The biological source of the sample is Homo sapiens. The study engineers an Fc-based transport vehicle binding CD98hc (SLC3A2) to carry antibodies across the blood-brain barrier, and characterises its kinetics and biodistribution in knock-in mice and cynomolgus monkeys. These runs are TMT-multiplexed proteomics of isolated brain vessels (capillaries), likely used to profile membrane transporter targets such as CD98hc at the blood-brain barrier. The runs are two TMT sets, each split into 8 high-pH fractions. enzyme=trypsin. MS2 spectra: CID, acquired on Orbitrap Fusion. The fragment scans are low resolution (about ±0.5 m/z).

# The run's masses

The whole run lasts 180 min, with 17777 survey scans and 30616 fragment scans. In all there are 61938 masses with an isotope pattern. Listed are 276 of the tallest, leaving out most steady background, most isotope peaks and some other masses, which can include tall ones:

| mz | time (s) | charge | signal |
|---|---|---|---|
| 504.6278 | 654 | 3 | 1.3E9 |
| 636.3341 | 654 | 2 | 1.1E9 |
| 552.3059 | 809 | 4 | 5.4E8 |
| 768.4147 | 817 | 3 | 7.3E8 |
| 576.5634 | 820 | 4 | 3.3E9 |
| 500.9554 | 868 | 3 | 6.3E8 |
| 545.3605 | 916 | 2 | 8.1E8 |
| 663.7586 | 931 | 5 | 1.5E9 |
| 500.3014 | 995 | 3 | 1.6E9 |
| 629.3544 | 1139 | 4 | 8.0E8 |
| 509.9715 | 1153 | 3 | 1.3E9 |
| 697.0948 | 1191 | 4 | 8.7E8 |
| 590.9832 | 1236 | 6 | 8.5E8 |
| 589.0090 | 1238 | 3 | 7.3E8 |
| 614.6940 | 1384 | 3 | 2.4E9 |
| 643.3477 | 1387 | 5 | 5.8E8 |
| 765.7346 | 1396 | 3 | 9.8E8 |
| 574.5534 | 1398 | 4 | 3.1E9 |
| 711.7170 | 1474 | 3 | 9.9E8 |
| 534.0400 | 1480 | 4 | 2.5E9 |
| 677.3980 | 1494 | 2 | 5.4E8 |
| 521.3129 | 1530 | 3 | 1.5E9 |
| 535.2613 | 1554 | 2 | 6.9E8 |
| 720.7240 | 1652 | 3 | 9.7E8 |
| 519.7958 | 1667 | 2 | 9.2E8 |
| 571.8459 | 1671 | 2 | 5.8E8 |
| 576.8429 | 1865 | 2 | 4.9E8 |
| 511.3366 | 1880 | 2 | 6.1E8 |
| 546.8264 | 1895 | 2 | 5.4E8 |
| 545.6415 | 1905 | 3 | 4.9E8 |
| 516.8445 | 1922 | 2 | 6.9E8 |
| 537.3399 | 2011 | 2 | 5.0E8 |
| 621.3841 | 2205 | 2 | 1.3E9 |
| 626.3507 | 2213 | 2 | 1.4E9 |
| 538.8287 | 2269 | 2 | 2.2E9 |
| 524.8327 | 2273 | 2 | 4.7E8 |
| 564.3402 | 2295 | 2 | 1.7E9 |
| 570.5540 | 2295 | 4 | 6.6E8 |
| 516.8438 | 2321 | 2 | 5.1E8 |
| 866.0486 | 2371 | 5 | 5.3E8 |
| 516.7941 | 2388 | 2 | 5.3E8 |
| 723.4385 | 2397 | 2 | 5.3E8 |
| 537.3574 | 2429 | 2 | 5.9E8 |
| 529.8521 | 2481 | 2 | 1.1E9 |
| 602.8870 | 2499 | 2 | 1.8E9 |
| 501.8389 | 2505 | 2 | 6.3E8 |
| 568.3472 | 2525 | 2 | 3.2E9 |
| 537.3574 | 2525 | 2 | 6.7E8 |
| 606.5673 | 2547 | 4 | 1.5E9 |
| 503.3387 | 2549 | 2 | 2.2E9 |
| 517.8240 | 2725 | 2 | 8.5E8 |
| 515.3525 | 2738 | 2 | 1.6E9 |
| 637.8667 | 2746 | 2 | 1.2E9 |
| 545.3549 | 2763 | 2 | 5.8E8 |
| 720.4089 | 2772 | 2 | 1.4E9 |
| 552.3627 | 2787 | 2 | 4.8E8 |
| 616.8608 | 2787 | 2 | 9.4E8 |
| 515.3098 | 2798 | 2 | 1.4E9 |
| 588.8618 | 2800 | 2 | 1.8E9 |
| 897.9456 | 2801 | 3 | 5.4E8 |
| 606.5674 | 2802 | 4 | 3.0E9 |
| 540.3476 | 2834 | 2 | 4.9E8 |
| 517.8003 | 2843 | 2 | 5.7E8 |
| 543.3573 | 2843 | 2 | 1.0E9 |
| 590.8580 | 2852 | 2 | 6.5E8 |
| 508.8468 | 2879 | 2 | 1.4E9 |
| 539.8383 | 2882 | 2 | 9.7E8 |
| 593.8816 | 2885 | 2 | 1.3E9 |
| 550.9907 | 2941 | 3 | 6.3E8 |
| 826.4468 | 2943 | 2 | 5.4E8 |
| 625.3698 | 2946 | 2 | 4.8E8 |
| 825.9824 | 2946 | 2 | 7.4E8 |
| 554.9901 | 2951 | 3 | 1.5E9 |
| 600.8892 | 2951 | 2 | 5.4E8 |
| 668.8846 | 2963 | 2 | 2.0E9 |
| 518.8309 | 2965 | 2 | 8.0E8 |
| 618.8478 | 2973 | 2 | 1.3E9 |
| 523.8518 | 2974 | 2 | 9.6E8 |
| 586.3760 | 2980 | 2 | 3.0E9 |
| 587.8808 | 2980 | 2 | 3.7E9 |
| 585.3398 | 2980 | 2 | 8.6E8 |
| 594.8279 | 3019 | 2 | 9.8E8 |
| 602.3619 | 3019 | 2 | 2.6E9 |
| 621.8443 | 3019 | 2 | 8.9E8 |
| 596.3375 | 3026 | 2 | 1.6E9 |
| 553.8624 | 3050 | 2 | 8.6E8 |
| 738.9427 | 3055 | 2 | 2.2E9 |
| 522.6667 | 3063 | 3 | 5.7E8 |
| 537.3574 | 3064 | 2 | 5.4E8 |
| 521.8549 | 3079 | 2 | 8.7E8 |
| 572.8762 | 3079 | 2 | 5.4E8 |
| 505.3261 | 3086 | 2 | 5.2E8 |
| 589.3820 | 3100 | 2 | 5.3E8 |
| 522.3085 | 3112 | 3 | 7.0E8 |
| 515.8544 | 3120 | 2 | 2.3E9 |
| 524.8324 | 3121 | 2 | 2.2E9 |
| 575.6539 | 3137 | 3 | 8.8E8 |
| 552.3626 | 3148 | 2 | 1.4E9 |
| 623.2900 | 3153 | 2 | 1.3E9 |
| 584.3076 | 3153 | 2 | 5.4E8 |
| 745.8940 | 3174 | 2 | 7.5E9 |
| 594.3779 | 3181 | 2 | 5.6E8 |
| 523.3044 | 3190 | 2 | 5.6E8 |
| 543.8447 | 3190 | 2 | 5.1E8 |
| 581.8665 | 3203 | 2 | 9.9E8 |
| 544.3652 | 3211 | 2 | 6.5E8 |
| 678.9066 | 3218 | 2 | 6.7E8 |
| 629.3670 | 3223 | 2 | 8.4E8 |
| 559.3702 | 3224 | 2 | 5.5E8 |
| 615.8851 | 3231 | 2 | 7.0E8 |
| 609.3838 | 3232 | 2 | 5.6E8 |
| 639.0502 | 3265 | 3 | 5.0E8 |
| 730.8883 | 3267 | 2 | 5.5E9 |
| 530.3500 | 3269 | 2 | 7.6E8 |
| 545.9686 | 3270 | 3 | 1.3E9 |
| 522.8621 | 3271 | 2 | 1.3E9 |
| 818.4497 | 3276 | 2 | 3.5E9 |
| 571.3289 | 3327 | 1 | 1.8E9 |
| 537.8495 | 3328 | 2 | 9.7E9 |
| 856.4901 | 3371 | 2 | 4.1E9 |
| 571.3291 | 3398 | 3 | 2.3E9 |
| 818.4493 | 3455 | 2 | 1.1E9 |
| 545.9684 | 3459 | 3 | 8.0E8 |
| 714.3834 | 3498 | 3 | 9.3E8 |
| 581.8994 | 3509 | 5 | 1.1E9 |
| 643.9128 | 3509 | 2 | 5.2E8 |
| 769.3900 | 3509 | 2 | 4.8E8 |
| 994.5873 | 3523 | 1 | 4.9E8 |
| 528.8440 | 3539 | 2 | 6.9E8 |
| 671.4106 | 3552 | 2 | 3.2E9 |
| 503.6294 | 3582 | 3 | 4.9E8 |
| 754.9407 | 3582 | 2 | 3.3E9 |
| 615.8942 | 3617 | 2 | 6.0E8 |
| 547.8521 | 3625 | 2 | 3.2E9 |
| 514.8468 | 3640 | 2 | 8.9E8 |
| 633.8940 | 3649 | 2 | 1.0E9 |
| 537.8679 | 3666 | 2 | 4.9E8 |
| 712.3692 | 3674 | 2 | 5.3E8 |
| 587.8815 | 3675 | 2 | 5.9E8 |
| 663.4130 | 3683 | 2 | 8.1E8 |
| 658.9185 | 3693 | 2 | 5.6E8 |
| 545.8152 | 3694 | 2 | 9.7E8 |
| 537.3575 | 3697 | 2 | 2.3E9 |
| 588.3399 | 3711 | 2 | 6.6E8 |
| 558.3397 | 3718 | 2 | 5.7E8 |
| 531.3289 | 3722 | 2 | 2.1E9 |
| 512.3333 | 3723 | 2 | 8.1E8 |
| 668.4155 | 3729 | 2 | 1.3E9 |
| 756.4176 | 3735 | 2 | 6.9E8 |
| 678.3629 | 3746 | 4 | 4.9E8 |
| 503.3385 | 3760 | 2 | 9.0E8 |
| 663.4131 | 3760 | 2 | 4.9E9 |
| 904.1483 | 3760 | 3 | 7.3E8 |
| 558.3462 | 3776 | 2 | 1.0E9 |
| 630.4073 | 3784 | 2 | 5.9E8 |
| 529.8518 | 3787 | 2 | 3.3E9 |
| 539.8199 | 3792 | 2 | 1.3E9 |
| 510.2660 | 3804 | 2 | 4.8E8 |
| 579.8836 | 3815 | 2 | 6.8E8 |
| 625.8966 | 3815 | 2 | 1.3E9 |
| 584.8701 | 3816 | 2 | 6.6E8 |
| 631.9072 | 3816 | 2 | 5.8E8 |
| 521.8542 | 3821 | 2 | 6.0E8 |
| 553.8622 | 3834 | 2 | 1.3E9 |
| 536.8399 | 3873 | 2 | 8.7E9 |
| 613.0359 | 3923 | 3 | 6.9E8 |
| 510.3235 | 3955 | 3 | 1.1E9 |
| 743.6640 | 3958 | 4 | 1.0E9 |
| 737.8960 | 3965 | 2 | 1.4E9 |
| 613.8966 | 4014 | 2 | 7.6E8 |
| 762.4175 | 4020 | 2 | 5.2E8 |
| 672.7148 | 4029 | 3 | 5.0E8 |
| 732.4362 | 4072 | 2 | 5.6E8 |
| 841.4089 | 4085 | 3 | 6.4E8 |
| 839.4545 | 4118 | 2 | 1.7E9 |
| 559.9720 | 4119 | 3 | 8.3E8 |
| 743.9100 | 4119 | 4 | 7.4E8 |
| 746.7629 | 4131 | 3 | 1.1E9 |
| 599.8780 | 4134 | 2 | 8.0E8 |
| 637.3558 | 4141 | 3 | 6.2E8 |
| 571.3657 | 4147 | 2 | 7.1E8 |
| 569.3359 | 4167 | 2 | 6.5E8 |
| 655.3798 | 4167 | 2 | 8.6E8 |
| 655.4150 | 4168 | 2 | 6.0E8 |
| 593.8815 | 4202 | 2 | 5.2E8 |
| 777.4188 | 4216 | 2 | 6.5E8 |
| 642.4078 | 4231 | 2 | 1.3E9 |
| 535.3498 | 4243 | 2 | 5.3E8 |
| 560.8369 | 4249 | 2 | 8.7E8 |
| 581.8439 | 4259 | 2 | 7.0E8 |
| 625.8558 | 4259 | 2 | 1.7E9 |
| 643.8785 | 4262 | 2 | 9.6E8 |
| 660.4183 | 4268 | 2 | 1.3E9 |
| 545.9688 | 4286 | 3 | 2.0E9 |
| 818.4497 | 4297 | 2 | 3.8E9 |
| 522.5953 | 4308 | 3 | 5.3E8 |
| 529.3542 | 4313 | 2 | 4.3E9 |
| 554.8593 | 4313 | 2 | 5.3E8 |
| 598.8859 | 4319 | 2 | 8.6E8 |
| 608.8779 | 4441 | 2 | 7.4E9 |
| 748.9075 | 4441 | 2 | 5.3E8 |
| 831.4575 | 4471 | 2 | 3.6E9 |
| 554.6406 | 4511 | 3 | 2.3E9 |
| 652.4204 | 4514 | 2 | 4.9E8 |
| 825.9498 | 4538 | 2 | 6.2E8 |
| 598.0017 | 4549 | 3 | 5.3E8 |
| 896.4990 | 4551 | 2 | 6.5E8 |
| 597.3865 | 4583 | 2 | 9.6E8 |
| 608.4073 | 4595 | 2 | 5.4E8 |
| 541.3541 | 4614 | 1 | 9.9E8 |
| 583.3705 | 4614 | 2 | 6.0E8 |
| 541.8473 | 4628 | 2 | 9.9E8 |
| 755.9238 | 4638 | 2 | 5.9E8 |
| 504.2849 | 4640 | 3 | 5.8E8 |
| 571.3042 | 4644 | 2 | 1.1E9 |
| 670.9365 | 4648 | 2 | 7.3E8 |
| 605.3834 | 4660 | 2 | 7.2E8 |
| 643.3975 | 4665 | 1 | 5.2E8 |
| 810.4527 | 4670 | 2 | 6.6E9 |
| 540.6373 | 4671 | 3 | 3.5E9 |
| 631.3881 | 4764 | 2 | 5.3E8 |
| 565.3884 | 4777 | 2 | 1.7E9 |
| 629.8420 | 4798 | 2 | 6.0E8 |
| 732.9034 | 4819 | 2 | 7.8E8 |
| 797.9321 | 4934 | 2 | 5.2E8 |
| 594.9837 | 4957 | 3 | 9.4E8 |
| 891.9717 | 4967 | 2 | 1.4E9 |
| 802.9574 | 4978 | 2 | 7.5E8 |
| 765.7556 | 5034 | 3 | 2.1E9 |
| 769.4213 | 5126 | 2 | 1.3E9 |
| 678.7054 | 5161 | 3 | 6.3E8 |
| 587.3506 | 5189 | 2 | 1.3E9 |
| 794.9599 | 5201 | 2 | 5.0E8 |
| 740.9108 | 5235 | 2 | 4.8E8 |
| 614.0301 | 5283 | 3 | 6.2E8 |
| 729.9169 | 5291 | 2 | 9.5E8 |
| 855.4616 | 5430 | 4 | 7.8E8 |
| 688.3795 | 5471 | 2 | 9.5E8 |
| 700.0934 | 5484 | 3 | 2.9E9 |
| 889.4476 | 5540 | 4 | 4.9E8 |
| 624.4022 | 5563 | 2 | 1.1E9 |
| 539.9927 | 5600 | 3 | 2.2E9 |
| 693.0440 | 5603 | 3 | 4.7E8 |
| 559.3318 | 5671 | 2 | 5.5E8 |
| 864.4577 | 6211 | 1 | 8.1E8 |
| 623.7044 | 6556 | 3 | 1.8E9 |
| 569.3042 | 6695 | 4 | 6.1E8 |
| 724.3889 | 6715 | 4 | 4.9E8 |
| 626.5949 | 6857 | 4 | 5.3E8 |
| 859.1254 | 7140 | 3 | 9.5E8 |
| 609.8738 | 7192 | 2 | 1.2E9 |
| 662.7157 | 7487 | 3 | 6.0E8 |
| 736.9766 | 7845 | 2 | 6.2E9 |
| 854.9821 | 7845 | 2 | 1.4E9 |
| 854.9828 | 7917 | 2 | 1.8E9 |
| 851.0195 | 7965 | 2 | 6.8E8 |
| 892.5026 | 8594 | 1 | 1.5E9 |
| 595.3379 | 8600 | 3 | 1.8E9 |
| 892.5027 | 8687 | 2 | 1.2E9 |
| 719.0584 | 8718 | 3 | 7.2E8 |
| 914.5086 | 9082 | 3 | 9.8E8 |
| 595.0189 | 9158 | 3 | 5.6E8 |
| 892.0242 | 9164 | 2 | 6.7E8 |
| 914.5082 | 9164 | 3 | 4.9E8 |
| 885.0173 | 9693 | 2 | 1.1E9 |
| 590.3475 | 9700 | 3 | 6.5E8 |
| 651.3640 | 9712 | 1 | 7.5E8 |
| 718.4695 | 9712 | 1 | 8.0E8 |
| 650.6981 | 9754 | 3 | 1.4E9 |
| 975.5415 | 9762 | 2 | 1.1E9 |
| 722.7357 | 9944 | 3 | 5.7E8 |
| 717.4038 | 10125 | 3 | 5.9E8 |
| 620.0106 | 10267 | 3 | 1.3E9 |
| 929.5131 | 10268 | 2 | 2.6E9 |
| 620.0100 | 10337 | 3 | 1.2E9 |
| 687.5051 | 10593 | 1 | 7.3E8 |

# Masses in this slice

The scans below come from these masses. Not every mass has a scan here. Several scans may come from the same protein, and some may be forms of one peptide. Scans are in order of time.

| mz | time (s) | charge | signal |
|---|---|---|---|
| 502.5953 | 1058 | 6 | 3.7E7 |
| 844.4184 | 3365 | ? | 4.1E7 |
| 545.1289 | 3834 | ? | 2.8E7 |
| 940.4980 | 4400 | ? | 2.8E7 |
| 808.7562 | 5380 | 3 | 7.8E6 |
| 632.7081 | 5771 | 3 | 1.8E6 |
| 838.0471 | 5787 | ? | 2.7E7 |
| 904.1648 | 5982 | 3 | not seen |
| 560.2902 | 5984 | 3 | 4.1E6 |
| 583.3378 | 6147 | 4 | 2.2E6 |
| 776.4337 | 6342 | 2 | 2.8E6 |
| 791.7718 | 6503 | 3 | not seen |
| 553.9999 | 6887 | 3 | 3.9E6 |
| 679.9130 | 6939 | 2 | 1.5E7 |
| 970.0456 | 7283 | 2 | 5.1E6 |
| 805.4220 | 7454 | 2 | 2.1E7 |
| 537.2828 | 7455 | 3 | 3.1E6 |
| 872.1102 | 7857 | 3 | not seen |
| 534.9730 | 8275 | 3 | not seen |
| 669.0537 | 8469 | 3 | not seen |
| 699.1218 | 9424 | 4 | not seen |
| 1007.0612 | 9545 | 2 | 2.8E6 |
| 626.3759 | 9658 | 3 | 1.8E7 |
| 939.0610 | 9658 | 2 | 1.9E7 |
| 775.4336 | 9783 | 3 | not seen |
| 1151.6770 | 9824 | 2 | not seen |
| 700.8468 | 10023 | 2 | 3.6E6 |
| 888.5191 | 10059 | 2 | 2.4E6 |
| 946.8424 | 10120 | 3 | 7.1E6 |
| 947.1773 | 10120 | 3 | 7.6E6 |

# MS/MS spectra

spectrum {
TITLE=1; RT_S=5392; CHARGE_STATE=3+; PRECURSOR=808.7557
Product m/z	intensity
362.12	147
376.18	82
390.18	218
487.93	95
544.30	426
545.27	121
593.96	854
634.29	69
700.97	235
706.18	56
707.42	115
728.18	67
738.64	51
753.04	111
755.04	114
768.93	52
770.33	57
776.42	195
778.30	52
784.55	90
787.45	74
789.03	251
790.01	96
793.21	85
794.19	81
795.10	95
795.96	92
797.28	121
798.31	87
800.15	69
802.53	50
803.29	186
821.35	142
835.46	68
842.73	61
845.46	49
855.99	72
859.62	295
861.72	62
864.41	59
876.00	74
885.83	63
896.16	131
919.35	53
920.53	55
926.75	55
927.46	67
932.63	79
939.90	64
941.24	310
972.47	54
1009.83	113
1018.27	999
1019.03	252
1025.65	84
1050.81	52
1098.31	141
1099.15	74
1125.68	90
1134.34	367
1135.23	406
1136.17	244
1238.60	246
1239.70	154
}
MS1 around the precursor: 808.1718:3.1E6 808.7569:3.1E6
Identified fragments: nothing assigned
Best match: unknown

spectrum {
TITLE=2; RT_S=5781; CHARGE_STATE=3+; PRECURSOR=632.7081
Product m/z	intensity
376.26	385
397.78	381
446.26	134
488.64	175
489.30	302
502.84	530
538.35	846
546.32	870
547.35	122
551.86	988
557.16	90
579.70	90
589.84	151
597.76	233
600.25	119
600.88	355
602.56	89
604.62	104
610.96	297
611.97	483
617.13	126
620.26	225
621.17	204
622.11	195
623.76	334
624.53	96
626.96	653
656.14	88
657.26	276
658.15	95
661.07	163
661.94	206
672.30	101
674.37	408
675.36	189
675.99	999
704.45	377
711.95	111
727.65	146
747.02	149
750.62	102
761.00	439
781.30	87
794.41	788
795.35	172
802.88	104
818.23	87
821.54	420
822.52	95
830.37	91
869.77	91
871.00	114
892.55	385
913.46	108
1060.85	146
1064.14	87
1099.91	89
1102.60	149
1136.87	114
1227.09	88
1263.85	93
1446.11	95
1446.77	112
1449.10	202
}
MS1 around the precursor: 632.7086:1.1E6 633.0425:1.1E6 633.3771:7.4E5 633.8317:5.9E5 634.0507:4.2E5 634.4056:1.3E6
Identified fragments: y1 = 376.26 | y2 = 489.30 | y3 = 546.32 | y4 = 674.37 | y5 = 821.54 | y6 = 892.55 | y8 = 1102.60 | y8++ = 551.86 | y9++ = 620.26 | b4 = 657.26 | b5 = 794.41 | b5++ = 397.78 | b6++ = 446.26 | b7++ = 502.84 | b8++ = 538.35 | b9++ = 611.97 | b10++ = 675.99 | b11++ = 704.45 | b12++ = 761.00 | precursor-H2O+++ = 626.96 | y3 isotope = 547.35 | b4 isotope = 658.15 | y4 isotope = 675.36 | b5 isotope = 795.35 | y5 isotope = 822.52
Best match: [TMT6plex]-EQGIHPLAFQGLK[TMT6plex] (confidence 0.99)

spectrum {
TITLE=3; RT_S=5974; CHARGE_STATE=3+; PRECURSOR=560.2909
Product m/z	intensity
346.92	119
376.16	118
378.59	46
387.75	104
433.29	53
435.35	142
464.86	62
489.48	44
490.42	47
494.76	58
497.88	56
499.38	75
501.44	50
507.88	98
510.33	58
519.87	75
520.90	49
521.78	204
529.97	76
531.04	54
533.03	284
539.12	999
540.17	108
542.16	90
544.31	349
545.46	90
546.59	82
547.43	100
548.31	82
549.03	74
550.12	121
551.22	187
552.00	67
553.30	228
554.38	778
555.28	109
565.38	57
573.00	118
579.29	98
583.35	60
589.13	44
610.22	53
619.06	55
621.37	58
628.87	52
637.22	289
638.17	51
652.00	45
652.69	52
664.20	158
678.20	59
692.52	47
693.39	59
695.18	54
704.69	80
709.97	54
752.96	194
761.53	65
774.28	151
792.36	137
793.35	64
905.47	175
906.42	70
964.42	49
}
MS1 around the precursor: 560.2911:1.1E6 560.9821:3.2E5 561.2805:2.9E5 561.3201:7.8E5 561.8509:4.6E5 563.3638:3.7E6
Identified fragments: y4 = 550.12 | y5 = 637.22 | y6 = 774.28 | y6++ = 387.75 | b2 = 579.29 | b4 = 792.36 | b5 = 905.47 | b6++ = 521.78 | b7++ = 565.38 | b10++ = 752.96 | y7-H2O++ = 435.35 | a2 or y9++ = 551.22 | precursor-H2O+++ = 554.38 | y5 isotope = 638.17 | b4 isotope = 793.35 | b5 isotope = 906.42
Best match: [TMT6plex]-WYVNLHSLM[Oxidation]DR (confidence 0.99)

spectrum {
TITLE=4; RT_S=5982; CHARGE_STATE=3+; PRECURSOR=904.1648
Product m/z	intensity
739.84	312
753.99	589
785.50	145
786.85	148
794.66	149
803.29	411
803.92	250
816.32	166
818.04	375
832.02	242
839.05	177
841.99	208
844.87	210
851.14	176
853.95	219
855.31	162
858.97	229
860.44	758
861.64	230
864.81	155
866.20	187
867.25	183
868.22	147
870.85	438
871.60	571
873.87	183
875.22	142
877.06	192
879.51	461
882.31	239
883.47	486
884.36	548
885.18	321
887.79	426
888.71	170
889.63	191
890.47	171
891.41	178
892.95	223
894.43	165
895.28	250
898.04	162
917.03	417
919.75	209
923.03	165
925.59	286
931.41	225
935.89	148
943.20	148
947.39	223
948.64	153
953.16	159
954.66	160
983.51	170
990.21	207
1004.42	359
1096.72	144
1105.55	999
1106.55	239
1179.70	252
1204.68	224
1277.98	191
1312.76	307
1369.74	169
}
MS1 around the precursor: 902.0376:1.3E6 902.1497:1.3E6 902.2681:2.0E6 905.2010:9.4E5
Identified fragments: y6 = 860.44 | y7 = 947.39 | y8 = 1004.42 | y9 = 1105.55 | y10 = 1204.68 | b5 = 785.50 | b6 = 884.36 | b7 = 983.51 | b8 = 1096.72 | b10 = 1312.76 | b11 = 1369.74 | b12++ = 753.99 | b13++ = 803.29 | b14++ = 853.95 | b9-H2O = 1179.70 | b6 isotope = 885.18 | y9 isotope = 1106.55
Best match: [TMT6plex]-TVHFAVVITDGHVTGSPC[Carbamidomethyl]GGIK[TMT6plex] (confidence 0.99)

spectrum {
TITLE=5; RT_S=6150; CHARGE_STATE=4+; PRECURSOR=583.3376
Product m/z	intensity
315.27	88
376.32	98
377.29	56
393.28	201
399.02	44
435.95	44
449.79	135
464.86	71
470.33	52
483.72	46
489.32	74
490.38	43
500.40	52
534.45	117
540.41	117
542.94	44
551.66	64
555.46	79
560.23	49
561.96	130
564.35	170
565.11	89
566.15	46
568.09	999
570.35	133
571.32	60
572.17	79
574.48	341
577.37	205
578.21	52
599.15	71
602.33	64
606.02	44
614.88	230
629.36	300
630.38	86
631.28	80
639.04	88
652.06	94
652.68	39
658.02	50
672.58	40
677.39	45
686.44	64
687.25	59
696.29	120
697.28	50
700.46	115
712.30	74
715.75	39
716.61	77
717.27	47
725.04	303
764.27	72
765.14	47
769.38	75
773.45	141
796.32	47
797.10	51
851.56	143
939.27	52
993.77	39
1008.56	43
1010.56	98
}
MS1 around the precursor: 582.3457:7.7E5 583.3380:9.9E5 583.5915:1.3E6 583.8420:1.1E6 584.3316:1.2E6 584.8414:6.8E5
Identified fragments: y1 = 376.32 | y4 = 629.36 | y4++ = 315.27 | y5++ = 393.28 | y6++ = 449.79 | y8++ = 564.35 | y9++ = 614.88 | y10++ = 696.29 | y11++ = 725.04 | y13+++ = 540.41 | b7 = 712.30 | b8 = 769.38 | b15++ = 773.45 | b16++ = 851.56 | y4 isotope = 630.38
Best match: VNNASLIGLGYTQTLRPGVK[TMT6plex] (confidence 0.99)

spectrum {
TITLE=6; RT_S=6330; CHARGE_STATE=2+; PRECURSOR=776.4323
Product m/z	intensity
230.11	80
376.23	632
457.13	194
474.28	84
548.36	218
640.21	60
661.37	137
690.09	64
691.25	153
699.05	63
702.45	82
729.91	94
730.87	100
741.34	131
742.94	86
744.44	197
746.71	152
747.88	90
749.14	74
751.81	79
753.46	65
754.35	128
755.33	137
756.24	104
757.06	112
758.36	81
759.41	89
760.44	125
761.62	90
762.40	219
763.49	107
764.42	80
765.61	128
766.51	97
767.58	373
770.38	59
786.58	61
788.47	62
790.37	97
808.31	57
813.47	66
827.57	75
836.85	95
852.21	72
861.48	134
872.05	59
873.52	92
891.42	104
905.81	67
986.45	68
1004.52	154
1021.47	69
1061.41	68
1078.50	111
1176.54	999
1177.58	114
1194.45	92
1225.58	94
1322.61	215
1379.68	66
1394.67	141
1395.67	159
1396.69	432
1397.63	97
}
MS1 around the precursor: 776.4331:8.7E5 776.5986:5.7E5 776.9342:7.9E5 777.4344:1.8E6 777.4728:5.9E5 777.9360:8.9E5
Identified fragments: y1 = 376.23 | y3 = 548.36 | y4 = 661.37 | y5 = 762.40 | y6 = 861.48 | y7 = 1021.47 | y8 = 1078.50 | y9 = 1225.58 | b2 = 474.28 | b4 = 691.25 | b5 = 790.37 | b6 = 891.42 | b7 = 1004.52 | b9 = 1176.54 | y5-H2O = 744.44 | b7-H2O = 986.45 | precursor-H2O++ = 767.58 | y5 isotope = 763.49 | b9 isotope = 1177.58
Best match: [TMT6plex]-PFGC[Carbamidomethyl]VTLGDK[TMT6plex] (confidence 0.99)

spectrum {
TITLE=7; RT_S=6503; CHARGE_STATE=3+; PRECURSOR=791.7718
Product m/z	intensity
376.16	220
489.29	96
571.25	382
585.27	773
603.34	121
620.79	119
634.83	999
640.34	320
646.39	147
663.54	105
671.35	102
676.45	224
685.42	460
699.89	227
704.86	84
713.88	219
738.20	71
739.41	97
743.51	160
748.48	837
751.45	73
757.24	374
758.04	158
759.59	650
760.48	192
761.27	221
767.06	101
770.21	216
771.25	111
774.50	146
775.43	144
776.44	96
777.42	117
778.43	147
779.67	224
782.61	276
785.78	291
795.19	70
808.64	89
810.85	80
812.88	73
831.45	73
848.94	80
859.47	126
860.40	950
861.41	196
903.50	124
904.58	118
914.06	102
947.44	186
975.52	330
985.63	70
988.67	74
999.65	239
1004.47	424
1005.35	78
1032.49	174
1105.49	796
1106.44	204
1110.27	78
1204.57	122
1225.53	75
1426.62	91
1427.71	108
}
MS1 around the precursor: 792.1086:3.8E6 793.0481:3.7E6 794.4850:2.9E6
Relative to scan 4, this peptide measures about 337.18 Da lighter. Shared peaks include that scan's y6, y7, y8, y9 and y10. Moved by the same mass, divided by the ion's charge: that scan's b7 to 646.39 (b4 here), b8 to 759.59 (b5 here), b10 to 975.52 (b7 here), b11 to 1032.49 (b8 here), b13++ to 634.83 (b10++ here).
Identified fragments: y1 = 376.16 | y2 = 489.29 | y4 = 603.34 | y6 = 860.40 | y7 = 947.44 | y8 = 1004.47 | y9 = 1105.49 | y10 = 1204.57 | y11++ = 671.35 | y12++ = 699.89 | y16++ = 914.06 | b4 = 646.39 | b5 = 759.59 | b7 = 975.52 | b8 = 1032.49 | b10++ = 634.83 | b11++ = 685.42 | b12 = 1426.62 | b12++ = 713.88 | b18++ = 999.65 | b11-H2O++ = 676.45 | b12-H2O++ = 704.86 | b9++ or y4-H2O = 585.27 | b13-H2O++ or y13-H2O++ = 748.48 | y13++ or b13++ = 757.24 | precursor-H2O+++ = 785.78 | b5 isotope = 760.48 | y6 isotope = 861.41 | y8 isotope = 1005.35 | y9 isotope = 1106.44
Best match: [TMT6plex]-FAVVITDGHVTGSPC[Carbamidomethyl]GGIK[TMT6plex] (confidence 0.99)

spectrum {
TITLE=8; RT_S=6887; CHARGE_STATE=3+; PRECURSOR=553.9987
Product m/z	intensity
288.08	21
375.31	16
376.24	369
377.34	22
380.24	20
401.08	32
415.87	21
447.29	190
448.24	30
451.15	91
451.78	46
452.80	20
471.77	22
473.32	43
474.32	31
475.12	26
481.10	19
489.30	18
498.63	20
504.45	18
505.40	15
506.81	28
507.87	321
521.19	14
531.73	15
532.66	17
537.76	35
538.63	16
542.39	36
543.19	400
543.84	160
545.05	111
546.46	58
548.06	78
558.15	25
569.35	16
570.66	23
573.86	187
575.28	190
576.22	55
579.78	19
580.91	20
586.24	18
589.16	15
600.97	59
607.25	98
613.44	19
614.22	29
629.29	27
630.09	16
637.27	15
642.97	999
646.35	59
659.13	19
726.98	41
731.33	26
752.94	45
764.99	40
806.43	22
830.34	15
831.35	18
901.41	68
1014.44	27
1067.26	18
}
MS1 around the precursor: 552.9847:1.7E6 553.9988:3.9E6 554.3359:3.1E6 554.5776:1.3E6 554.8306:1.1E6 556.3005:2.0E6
Identified fragments: y1 = 376.24 | y7++ = 507.87 | y8++ = 543.19 | y9++ = 600.97 | b3 = 575.28 | b4 = 646.35 | b7 = 901.41 | b10++ = 642.97 | b7++ or y6++ = 451.15 | y1 isotope = 377.34 | b3 isotope = 576.22
Best match: [TMT6plex]-TEDAIAANLRK[TMT6plex] (confidence 0.99)

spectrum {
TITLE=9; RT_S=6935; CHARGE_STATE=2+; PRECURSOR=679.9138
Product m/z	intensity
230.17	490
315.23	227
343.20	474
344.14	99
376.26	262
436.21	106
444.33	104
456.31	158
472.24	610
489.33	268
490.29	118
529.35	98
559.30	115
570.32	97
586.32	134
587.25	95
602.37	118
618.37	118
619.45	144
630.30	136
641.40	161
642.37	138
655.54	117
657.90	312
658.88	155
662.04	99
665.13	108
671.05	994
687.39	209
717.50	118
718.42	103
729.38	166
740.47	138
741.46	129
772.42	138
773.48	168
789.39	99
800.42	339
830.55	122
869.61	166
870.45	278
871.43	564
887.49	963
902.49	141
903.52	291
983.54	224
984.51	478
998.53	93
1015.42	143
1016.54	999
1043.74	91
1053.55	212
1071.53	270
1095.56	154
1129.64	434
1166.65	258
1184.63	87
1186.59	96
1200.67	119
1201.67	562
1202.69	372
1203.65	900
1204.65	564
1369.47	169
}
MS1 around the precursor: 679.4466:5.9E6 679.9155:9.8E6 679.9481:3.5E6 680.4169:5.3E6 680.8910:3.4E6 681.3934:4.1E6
Identified fragments: y5 = 559.30 | y7 = 729.38 | y8 = 830.55 | y9 = 887.49 | y10 = 1016.54 | b1 = 343.20 | b2 = 472.24 | b3 = 529.35 | b4 = 630.30 | b5 = 687.39 | b6 = 800.42 | b7 = 871.43 | b8 = 984.51 | b9 = 1071.53 | b10 = 1184.63 | y9-NH3 = 870.45 | y10-H2O = 998.53 | b9-H2O = 1053.55 | b10-H2O = 1166.65 | a1 = 315.23 | a4 = 602.37 | a6 = 772.42 | a2 or y9++ = 444.33 | precursor-H2O++ = 671.05
Best match: [TMT6plex]-LEGTGLALSLR (confidence 0.99)

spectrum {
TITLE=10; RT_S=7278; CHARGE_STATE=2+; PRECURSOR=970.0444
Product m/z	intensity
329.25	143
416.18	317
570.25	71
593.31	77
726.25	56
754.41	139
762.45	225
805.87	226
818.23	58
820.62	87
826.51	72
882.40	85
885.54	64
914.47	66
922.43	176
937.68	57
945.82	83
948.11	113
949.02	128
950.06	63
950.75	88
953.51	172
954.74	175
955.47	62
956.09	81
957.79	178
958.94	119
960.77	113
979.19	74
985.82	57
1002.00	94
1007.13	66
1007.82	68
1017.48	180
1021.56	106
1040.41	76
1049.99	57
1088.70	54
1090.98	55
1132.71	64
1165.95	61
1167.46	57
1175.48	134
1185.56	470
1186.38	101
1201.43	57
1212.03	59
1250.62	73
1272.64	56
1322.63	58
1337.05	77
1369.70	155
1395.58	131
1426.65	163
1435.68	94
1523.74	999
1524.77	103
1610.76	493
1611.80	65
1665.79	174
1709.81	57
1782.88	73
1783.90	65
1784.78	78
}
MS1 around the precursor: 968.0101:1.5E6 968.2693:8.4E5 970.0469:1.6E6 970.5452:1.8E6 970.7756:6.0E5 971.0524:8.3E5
Identified fragments: y9 = 1017.48 | y11 = 1185.56 | y11++ = 593.31 | y12 = 1272.64 | y13 = 1369.70 | y14 = 1426.65 | y15 = 1523.74 | y15++ = 762.45 | y16 = 1610.76 | y16++ = 805.87 | b1 = 329.25 | b2 = 416.18 | b4 = 570.25 | b6 = 754.41 | b8 = 922.43 | b11 = 1175.48 | b12 = 1322.63 | b13 = 1435.68 | b15 = 1665.79 | y11-H2O = 1167.46 | a6 = 726.25 | precursor-H2O++ = 960.77 | y11 isotope = 1186.38 | y15 isotope = 1524.77 | y16 isotope = 1611.80
Best match: [TMT6plex]-VSPGPSPAGPVFLTEVR (confidence 0.99)

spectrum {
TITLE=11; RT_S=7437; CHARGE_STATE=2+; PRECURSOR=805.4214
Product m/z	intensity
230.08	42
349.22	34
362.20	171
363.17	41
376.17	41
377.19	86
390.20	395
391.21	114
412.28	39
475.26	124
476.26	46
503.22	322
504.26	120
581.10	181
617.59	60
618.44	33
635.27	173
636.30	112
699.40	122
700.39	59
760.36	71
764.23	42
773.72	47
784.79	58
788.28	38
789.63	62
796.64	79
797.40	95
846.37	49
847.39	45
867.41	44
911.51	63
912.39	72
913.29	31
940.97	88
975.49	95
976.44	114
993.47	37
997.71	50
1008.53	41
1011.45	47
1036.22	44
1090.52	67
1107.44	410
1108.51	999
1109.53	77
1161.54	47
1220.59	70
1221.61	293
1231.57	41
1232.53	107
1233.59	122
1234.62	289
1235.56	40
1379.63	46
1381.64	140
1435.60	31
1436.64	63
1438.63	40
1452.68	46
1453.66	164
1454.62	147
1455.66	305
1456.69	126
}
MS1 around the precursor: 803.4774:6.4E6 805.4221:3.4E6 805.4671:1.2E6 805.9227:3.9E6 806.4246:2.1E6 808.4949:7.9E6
Identified fragments: y6 = 635.27 | y7 = 764.23 | y8 = 911.51 | y10 = 1107.44 | y11 = 1220.59 | b1 = 390.20 | b2 = 503.22 | b4 = 699.40 | b5 = 846.37 | b6 = 975.49 | b9 = 1231.57 | b11 = 1435.60 | y9-NH3 = 993.47 | y10-NH3 = 1090.52 | a1 = 362.20 | a2 = 475.26 | precursor-NH3++ = 797.40 | b1 isotope = 391.21 | b4 isotope = 700.39
Best match: [TMT6plex]-C[Carbamidomethyl]LPVFENAAFGR (confidence 0.99)

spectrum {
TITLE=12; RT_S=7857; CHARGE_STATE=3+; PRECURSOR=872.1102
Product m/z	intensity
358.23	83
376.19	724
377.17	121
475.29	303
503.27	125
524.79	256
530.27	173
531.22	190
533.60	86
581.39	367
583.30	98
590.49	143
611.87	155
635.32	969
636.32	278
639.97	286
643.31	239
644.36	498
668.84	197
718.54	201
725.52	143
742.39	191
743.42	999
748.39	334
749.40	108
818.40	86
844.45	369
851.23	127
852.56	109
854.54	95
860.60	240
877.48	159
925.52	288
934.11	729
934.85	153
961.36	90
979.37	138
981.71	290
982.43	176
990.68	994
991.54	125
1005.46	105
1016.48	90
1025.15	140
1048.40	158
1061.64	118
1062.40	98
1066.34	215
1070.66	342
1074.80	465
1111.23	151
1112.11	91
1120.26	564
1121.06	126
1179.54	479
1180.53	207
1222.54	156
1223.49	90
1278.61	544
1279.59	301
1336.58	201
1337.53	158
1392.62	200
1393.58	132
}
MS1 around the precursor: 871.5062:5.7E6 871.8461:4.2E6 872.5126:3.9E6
Identified fragments: y1 = 376.19 | y2 = 475.29 | y3 = 635.32 | y4 = 748.39 | y5 = 877.48 | y6 = 1005.46 | y7++ = 583.30 | y8 = 1222.54 | y8++ = 611.87 | y9 = 1336.58 | y9++ = 668.84 | y10++ = 718.54 | y12++ = 818.40 | b2 = 503.27 | b6 = 851.23 | b7 = 979.37 | b8 = 1066.34 | b9 = 1179.54 | b9++ = 590.49 | b10 = 1278.61 | b10++ = 639.97 | b11 = 1392.62 | b12++ = 725.52 | b15++ = 934.11 | b16++ = 990.68 | b17++ = 1070.66 | b18++ = 1120.26 | y1-H2O = 358.23 | b7-H2O = 961.36 | b8-H2O = 1048.40 | b9-H2O++ = 581.39 | b17-H2O++ = 1061.64 | y1 isotope = 377.17 | y3 isotope = 636.32 | y4 isotope = 749.40 | b9 isotope = 1180.53 | y8 isotope = 1223.49 | b10 isotope = 1279.59 | y9 isotope = 1337.53 | b11 isotope = 1393.58
Best match: [TMT6plex]-LC[Carbamidomethyl]GSGFQSIVNGC[Carbamidomethyl]QEIC[Carbamidomethyl]VK[TMT6plex] (confidence 0.99)

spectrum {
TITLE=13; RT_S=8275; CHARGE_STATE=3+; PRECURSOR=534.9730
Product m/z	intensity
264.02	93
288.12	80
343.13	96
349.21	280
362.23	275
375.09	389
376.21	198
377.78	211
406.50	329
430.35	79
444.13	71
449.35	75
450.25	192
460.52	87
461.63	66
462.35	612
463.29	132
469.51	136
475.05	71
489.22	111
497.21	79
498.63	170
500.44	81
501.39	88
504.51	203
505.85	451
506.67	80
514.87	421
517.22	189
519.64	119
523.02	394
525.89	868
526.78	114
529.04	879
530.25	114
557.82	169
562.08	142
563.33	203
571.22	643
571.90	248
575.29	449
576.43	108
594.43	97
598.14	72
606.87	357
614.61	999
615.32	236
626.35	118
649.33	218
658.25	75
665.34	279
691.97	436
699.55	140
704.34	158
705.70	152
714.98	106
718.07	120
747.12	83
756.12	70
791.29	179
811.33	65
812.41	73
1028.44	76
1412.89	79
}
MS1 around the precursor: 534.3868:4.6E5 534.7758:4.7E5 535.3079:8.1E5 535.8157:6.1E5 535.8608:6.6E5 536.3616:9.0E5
Identified fragments: y2 = 288.12 | y3 = 375.09 | y4 = 462.35 | y5 = 575.29 | y6 = 704.34 | y7 = 791.29 | y8++ = 469.51 | b1 = 343.13 | b4 = 594.43 | b5 = 665.34 | b6 = 812.41 | b6++ = 406.50 | b7++ = 450.25 | b8 = 1028.44 | b8++ = 514.87 | b9++ = 571.22 | b10++ = 614.61 | b11++ = 658.25 | b12++ = 714.98 | y4-H2O = 444.13 | b11-H2O++ = 649.33 | precursor-H2O+++ = 529.04 | y4 isotope = 463.29 | y5 isotope = 576.43
Best match: [TMT6plex]-IPPGAFSELSSLR (confidence 0.99)

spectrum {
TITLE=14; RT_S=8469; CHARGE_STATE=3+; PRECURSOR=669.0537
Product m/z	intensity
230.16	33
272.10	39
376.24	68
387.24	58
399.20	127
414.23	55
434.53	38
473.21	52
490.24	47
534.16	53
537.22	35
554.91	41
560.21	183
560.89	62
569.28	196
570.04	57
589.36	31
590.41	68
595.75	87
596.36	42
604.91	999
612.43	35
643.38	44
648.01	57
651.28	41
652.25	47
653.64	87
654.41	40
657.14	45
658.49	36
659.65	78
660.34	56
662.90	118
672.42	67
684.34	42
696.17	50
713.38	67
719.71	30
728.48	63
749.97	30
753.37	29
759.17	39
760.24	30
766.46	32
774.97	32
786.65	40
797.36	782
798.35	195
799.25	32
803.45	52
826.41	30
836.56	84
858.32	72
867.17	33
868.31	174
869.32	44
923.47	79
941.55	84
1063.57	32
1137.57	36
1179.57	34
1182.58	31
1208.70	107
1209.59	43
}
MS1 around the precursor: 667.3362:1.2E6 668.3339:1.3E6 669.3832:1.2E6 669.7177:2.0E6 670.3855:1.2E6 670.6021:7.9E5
Identified fragments: y2 = 272.10 | y5 = 569.28 | y7 = 797.36 | y7++ = 399.20 | y8 = 868.31 | y11 = 1179.57 | y11++ = 590.41 | b4 = 672.42 | b6 = 826.41 | b7 = 923.47 | b9 = 1137.57 | b10 = 1208.70 | b10++ = 604.91 | b11++ = 653.64 | b9-H2O++ = 560.21 | b10-H2O++ = 595.75 | precursor-H2O+++ = 662.90 | y7 isotope = 798.35 | y8 isotope = 869.32 | b10 isotope = 1209.59
Best match: [TMT6plex]-ILSEPGPTLAPMPTVPR (confidence 0.90)

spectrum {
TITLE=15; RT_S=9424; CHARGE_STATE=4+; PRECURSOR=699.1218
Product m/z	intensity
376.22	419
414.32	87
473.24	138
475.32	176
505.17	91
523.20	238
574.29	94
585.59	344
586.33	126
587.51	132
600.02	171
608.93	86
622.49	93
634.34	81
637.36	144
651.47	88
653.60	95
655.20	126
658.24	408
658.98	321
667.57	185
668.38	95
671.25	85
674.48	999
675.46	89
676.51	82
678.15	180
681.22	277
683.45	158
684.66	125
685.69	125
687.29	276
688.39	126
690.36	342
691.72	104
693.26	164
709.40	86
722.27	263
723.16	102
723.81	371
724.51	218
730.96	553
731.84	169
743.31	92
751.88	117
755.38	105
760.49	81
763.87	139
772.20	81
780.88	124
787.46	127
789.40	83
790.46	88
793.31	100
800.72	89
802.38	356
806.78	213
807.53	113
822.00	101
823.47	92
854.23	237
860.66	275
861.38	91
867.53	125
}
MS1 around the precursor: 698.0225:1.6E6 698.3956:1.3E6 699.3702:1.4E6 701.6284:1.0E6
Identified fragments: y1 = 376.22 | y2 = 523.20 | y3 = 651.47 | y4 = 722.27 | y10++ = 674.48 | y11++ = 730.96 | y14++ = 867.53 | b11++ = 667.57 | b12++ = 723.81 | b11-H2O++ = 658.24 | y4 isotope = 723.16
Best match: [TMT6plex]-QPAGNYSLSSVLPNAPDMAQFK[TMT6plex] (confidence 0.90)

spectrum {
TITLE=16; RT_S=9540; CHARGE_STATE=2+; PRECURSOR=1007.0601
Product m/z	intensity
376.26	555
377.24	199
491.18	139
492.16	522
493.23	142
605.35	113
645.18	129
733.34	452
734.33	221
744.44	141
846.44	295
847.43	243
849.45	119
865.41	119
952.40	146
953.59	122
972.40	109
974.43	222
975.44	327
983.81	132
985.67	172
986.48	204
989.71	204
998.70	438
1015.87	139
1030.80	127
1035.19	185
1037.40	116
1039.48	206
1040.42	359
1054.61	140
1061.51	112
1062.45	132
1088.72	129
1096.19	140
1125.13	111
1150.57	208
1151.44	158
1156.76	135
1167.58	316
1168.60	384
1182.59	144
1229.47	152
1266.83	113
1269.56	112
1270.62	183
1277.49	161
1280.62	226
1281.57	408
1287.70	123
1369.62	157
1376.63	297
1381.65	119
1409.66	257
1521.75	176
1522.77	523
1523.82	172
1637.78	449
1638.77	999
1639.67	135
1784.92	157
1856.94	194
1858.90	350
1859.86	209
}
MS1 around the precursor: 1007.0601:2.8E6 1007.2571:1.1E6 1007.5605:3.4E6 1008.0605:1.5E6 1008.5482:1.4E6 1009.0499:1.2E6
Identified fragments: y1 = 376.26 | y2 = 491.18 | y5 = 865.41 | y6 = 952.40 | y7 = 1039.48 | y8 = 1167.58 | y9 = 1280.62 | y11 = 1521.75 | b2 = 492.16 | b3 = 605.35 | b4 = 733.34 | b5 = 846.44 | b6 = 974.43 | b7 = 1061.51 | b11 = 1522.77 | b12 = 1637.78 | y8-NH3 = 1150.57 | b2 isotope = 493.23 | y8-NH3 isotope = 1151.44 | b11 isotope = 1523.82
Best match: [TMT6plex]-FDLQIQSSNLFDK[TMT6plex] (confidence 0.98)

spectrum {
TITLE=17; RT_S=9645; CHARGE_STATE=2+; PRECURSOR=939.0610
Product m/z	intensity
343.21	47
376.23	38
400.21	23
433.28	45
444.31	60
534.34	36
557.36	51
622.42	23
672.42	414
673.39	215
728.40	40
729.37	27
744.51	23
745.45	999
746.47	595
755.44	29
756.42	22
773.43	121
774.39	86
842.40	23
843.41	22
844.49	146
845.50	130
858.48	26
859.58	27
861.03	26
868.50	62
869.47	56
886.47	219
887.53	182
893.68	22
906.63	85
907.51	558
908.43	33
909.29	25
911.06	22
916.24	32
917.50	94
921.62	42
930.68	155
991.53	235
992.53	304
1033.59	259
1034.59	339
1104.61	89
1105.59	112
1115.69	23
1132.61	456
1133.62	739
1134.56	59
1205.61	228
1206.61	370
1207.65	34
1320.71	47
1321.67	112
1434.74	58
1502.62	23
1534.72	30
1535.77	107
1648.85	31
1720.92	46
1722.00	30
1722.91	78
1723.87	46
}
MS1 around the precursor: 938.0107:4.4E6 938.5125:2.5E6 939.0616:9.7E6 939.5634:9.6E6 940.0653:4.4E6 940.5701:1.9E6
Identified fragments: y1 = 376.23 | y2 = 433.28 | y3 = 534.34 | y5 = 745.45 | y6 = 844.49 | y7 = 991.53 | y8 = 1104.61 | y9 = 1205.61 | y10 = 1320.71 | y12 = 1534.72 | b1 = 343.21 | b2 = 444.31 | b3 = 557.36 | b4 = 672.42 | b5 = 773.43 | b6 = 886.47 | b7 = 1033.59 | b8 = 1132.61 | y5-NH3 = 728.40 | b5-H2O = 755.44 | b6-H2O = 868.50 | a6 = 858.48 | b4 isotope = 673.39 | y5 isotope = 746.47
Best match: [TMT6plex]-LTLDTIFVPNTGK[TMT6plex] (confidence 0.99)

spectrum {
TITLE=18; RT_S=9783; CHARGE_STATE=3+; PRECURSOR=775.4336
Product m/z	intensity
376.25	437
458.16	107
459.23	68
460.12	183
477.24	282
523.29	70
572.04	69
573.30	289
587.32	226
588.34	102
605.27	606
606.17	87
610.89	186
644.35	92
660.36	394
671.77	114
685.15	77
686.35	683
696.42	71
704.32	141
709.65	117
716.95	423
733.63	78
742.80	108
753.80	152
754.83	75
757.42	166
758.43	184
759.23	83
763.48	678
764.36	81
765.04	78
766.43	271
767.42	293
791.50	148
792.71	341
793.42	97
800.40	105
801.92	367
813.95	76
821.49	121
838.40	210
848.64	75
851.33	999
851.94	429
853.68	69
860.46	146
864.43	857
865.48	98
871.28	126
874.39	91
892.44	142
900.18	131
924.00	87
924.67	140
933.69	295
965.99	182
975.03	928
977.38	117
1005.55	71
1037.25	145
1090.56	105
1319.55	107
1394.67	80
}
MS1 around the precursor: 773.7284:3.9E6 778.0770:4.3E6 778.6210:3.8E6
Identified fragments: y1 = 376.25 | y2 = 477.24 | y3 = 605.27 | y4 = 704.32 | y5 = 791.50 | y6 = 892.44 | y7 = 1005.55 | b5 = 821.49 | b9++ = 610.89 | b10 = 1319.55 | b10++ = 660.36 | b11++ = 716.95 | b12++ = 767.42 | b14++ = 860.46 | b15++ = 924.67 | b16++ = 975.03 | y3-H2O = 587.32 | y6-H2O = 874.39 | b12-H2O++ = 758.43 | b13-H2O++ = 801.92 | b14-H2O++ = 851.33 | b16-H2O++ = 965.99 | a5 = 793.42 | y3-H2O isotope = 588.34 | y3 isotope = 606.17
Best match: [TMT6plex]-VTLYDPMNGVLTSVQTK[TMT6plex] (confidence 0.99)

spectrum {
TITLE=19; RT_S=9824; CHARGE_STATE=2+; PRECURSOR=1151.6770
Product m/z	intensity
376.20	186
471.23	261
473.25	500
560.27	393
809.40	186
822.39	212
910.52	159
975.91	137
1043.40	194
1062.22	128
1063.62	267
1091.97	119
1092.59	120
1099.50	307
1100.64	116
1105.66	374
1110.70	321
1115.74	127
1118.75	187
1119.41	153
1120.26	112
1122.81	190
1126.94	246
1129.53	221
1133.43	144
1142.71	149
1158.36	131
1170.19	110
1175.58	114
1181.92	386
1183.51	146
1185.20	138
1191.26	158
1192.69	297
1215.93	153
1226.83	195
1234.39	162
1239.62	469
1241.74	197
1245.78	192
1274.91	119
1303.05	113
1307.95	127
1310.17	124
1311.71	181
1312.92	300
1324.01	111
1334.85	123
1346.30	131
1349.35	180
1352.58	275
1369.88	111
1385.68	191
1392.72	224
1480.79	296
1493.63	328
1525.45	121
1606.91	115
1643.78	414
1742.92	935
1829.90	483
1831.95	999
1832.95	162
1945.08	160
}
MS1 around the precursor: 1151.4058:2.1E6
Identified fragments: y1 = 376.20 | y2 = 473.25 | y3 = 560.27 | y5 = 822.39 | y7 = 1063.62 | y8 = 1192.69 | y10 = 1392.72 | y11 = 1493.63 | y12 = 1606.91 | y14 = 1831.95 | y15 = 1945.08 | b2 = 471.23 | b5 = 809.40 | b6 = 910.52 | b8 = 1110.70 | b9 = 1239.62 | b10 = 1352.58 | b11 = 1480.79 | b12 = 1643.78 | b13 = 1742.92 | b14 = 1829.90 | y8-NH3 = 1175.58 | b8-H2O = 1092.59 | precursor-H2O++ = 1142.71 | y14 isotope = 1832.95
Best match: [TMT6plex]-QLPQLTSLELQYVSPK[TMT6plex] (confidence 0.99)

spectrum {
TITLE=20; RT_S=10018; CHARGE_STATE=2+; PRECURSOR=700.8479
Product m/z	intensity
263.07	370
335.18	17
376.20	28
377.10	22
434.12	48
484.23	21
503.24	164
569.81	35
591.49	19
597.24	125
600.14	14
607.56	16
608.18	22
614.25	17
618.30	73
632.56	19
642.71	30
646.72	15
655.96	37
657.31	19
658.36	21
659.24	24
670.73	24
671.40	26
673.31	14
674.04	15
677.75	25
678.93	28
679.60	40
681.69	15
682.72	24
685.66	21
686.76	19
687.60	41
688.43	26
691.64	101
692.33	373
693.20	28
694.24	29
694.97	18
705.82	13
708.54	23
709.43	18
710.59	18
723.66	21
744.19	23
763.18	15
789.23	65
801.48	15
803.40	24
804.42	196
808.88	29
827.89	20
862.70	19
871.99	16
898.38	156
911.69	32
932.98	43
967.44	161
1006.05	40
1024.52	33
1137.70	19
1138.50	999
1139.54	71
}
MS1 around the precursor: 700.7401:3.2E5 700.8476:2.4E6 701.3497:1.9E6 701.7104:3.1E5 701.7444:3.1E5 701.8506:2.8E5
Identified fragments: y2 = 263.07 | y3 = 377.10 | y4 = 434.12 | y5 = 597.24 | y8 = 898.38 | b2 = 503.24 | b5 = 804.42 | b6 = 967.44 | b7 = 1024.52 | b8 = 1138.50 | precursor-H2O++ = 691.64 | b8 isotope = 1139.54
Best match: [TMT6plex]-C[Carbamidomethyl]LPGFYGNPF (confidence 0.99)

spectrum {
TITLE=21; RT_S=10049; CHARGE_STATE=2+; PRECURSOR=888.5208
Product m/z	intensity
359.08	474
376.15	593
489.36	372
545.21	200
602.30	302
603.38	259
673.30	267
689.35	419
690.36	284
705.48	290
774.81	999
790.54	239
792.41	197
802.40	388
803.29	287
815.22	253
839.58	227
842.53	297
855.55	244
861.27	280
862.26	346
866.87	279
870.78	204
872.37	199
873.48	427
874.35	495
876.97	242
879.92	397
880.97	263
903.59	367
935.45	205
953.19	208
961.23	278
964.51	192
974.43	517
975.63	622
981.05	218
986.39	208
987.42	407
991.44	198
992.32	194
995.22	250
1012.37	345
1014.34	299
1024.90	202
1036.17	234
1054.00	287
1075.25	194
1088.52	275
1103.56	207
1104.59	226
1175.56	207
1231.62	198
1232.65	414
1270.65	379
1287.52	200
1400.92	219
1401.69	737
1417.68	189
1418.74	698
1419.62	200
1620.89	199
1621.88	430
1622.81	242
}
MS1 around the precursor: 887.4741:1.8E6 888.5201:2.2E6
Identified fragments: y1 = 376.15 | y2 = 489.36 | y4 = 689.35 | y5 = 790.54 | y6 = 903.59 | y7 = 974.43 | y8 = 1103.56 | y10 = 1231.62 | y11 = 1417.68 | b1 = 359.08 | b2 = 545.21 | b4 = 673.30 | b5 = 802.40 | b6 = 873.48 | b7 = 986.39 | b10 = 1287.52 | b3 or y3 = 602.30 | precursor-H2O++ = 879.92
Best match: [TMT6plex]-EWGAEALTSLIK[TMT6plex] (confidence 0.99)

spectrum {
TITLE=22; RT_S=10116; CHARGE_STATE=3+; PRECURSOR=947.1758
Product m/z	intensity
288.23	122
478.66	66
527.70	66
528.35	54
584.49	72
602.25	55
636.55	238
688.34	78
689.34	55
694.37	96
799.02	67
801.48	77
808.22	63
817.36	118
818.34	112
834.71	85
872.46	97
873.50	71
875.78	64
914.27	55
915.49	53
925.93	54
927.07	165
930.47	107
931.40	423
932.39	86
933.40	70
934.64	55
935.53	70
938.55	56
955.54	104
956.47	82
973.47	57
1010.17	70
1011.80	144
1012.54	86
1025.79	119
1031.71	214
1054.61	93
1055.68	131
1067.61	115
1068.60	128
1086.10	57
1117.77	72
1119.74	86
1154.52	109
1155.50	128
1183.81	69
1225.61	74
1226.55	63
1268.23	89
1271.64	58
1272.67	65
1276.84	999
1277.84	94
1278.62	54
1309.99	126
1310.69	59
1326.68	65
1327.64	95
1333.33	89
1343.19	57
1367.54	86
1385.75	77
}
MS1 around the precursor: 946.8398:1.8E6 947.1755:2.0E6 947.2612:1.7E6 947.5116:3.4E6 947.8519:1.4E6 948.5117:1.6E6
Identified fragments: y2 = 288.23 | y5 = 602.25 | y7 = 817.36 | y8 = 930.47 | y9 = 1067.61 | y10 = 1154.52 | y11 = 1225.61 | y12 = 1326.68 | b4 = 688.34 | b5 = 801.48 | b6 = 872.46 | b7 = 973.47 | b10 = 1272.67 | b11 = 1385.75 | b17++ = 1012.54 | b18++ = 1055.68 | b19++ = 1119.74 | b22++ = 1276.84 | b23++ = 1333.33 | b8-H2O = 1054.61 | b13-H2O++ = 799.02 | b14-H2O++ = 834.71 | b7-H2O or b16++ = 955.54 | y11 isotope = 1226.55
Best match: [TMT6plex]-EETVLATVQ[Deamidated]ALQTASHLSQQADLR (confidence 0.60) / [TMT6plex]-EETVLATVQALQ[Deamidated]TASHLSQQADLR (confidence 0.15) / [TMT6plex]-EETVLATVQALQTASHLSQ[Deamidated]QADLR (confidence 0.10)
The fragments leave the site open.

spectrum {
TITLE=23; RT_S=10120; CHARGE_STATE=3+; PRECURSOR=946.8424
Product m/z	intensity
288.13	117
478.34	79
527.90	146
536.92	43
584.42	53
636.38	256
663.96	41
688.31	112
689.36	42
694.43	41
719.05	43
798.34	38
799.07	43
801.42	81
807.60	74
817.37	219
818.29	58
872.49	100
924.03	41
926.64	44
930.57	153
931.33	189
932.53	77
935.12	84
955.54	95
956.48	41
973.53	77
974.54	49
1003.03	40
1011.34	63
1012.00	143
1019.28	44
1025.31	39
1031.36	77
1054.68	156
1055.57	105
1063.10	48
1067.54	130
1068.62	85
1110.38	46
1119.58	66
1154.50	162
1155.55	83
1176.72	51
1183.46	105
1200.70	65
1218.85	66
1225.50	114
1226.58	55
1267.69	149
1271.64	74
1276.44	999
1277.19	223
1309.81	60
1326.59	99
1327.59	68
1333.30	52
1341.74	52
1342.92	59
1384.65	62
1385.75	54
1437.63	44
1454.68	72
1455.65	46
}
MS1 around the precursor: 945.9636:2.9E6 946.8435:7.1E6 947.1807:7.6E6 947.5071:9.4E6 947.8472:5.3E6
Identified fragments: y2 = 288.13 | y7 = 817.37 | y8 = 930.57 | y9 = 1067.54 | y10 = 1154.50 | y11 = 1225.50 | y12 = 1326.59 | y12++ = 663.96 | y13 = 1454.68 | b4 = 688.31 | b5 = 801.42 | b6 = 872.49 | b7 = 973.53 | b9 = 1200.70 | b10 = 1271.64 | b10++ = 636.38 | b11 = 1384.65 | b13++ = 807.60 | b17++ = 1012.00 | b21++ = 1218.85 | b22++ = 1276.44 | y13-NH3 = 1437.63 | b20++ or b9-NH3 = 1183.46 | b4 isotope = 689.36 | y7 isotope = 818.29 | b7 isotope = 974.54 | y9 isotope = 1068.62 | y10 isotope = 1155.55 | y11 isotope = 1226.58 | y12 isotope = 1327.59 | b11 isotope = 1385.75 | y13 isotope = 1455.65
Best match: [TMT6plex]-EETVLATVQALQTASHLSQQADLR (confidence 0.99)

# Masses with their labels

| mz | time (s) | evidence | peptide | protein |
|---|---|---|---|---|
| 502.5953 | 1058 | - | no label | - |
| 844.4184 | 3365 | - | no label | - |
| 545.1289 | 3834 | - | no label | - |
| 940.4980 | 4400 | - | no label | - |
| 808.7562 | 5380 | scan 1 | no label | - |
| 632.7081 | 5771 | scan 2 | [TMT6plex]-EQGIHPLAFQGLK[TMT6plex] | PODN |
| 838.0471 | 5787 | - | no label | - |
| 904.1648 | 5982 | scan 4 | [TMT6plex]-TVHFAVVITDGHVTGSPC[Carbamidomethyl]GGIK[TMT6plex] | COL6A2 |
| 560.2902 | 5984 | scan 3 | [TMT6plex]-WYVNLHSLM[Oxidation]DR | ENDOD1 |
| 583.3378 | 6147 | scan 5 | VNNASLIGLGYTQTLRPGVK[TMT6plex] | VDAC3 |
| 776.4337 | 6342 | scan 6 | [TMT6plex]-PFGC[Carbamidomethyl]VTLGDK[TMT6plex] | CAMKV |
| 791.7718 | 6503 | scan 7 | [TMT6plex]-FAVVITDGHVTGSPC[Carbamidomethyl]GGIK[TMT6plex] | COL6A2 |
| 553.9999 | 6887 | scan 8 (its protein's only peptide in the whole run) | [TMT6plex]-TEDAIAANLRK[TMT6plex] | MYO1F (rests on one peptide) |
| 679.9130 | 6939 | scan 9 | [TMT6plex]-LEGTGLALSLR | LAMC3 |
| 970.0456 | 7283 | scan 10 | [TMT6plex]-VSPGPSPAGPVFLTEVR | LAMC3 |
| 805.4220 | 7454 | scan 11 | [TMT6plex]-C[Carbamidomethyl]LPVFENAAFGR | LAMC3 |
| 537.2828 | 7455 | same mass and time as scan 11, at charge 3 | [TMT6plex]-C[Carbamidomethyl]LPVFENAAFGR | LAMC3 |
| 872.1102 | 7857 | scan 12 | [TMT6plex]-LC[Carbamidomethyl]GSGFQSIVNGC[Carbamidomethyl]QEIC[Carbamidomethyl]VK[TMT6plex] | ACAA2 |
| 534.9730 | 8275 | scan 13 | [TMT6plex]-IPPGAFSELSSLR | PODN |
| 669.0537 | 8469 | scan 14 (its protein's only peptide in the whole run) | [TMT6plex]-ILSEPGPTLAPMPTVPR | USHBP1 (rests on one peptide) |
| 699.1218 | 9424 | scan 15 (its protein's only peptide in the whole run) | [TMT6plex]-QPAGNYSLSSVLPNAPDMAQFK[TMT6plex] | ARFGAP3 (rests on one peptide) |
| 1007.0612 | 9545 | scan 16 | [TMT6plex]-FDLQIQSSNLFDK[TMT6plex] | ITGAV |
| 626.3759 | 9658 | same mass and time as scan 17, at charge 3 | [TMT6plex]-LTLDTIFVPNTGK[TMT6plex] | VDAC3 |
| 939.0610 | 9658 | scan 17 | [TMT6plex]-LTLDTIFVPNTGK[TMT6plex] | VDAC3 |
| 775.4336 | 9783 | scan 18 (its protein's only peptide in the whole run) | [TMT6plex]-VTLYDPMNGVLTSVQTK[TMT6plex] | NEDD4 (rests on one peptide) |
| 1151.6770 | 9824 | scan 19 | [TMT6plex]-QLPQLTSLELQYVSPK[TMT6plex] | MTOR |
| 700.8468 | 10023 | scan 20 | [TMT6plex]-C[Carbamidomethyl]LPGFYGNPF | LAMC3 |
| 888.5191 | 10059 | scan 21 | [TMT6plex]-EWGAEALTSLIK[TMT6plex] | MON2 |
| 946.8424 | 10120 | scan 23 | [TMT6plex]-EETVLATVQALQTASHLSQQADLR | RPN2 |
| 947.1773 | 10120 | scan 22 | [TMT6plex]-EETVLATVQ[Deamidated]ALQTASHLSQQADLR (site uncertain) | RPN2 |

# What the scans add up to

- Scans 2 and 13: 2 peptides of Podocan (PODN, Q7Z5L7). These scans cover residues 253-265 and 347-359 of its 613 residues.
- Scans 4 and 7: 2 peptides of Collagen alpha-2(VI) chain (COL6A2, P12110). These scans cover residues 153-174 of its 1019 residues.
- Scans 5 and 17: 2 peptides of Non-selective voltage-gated ion channel VDAC3 (VDAC3, Q9Y277). These scans cover residues 97-109 and 237-256 of its 283 residues.
- Scans 9, 10, 11 and 20: 4 peptides of Laminin subunit gamma-3 (LAMC3, Q9Y6N6). These scans cover residues 35-46, 577-587, 639-655 and 736-745 of its 1575 residues.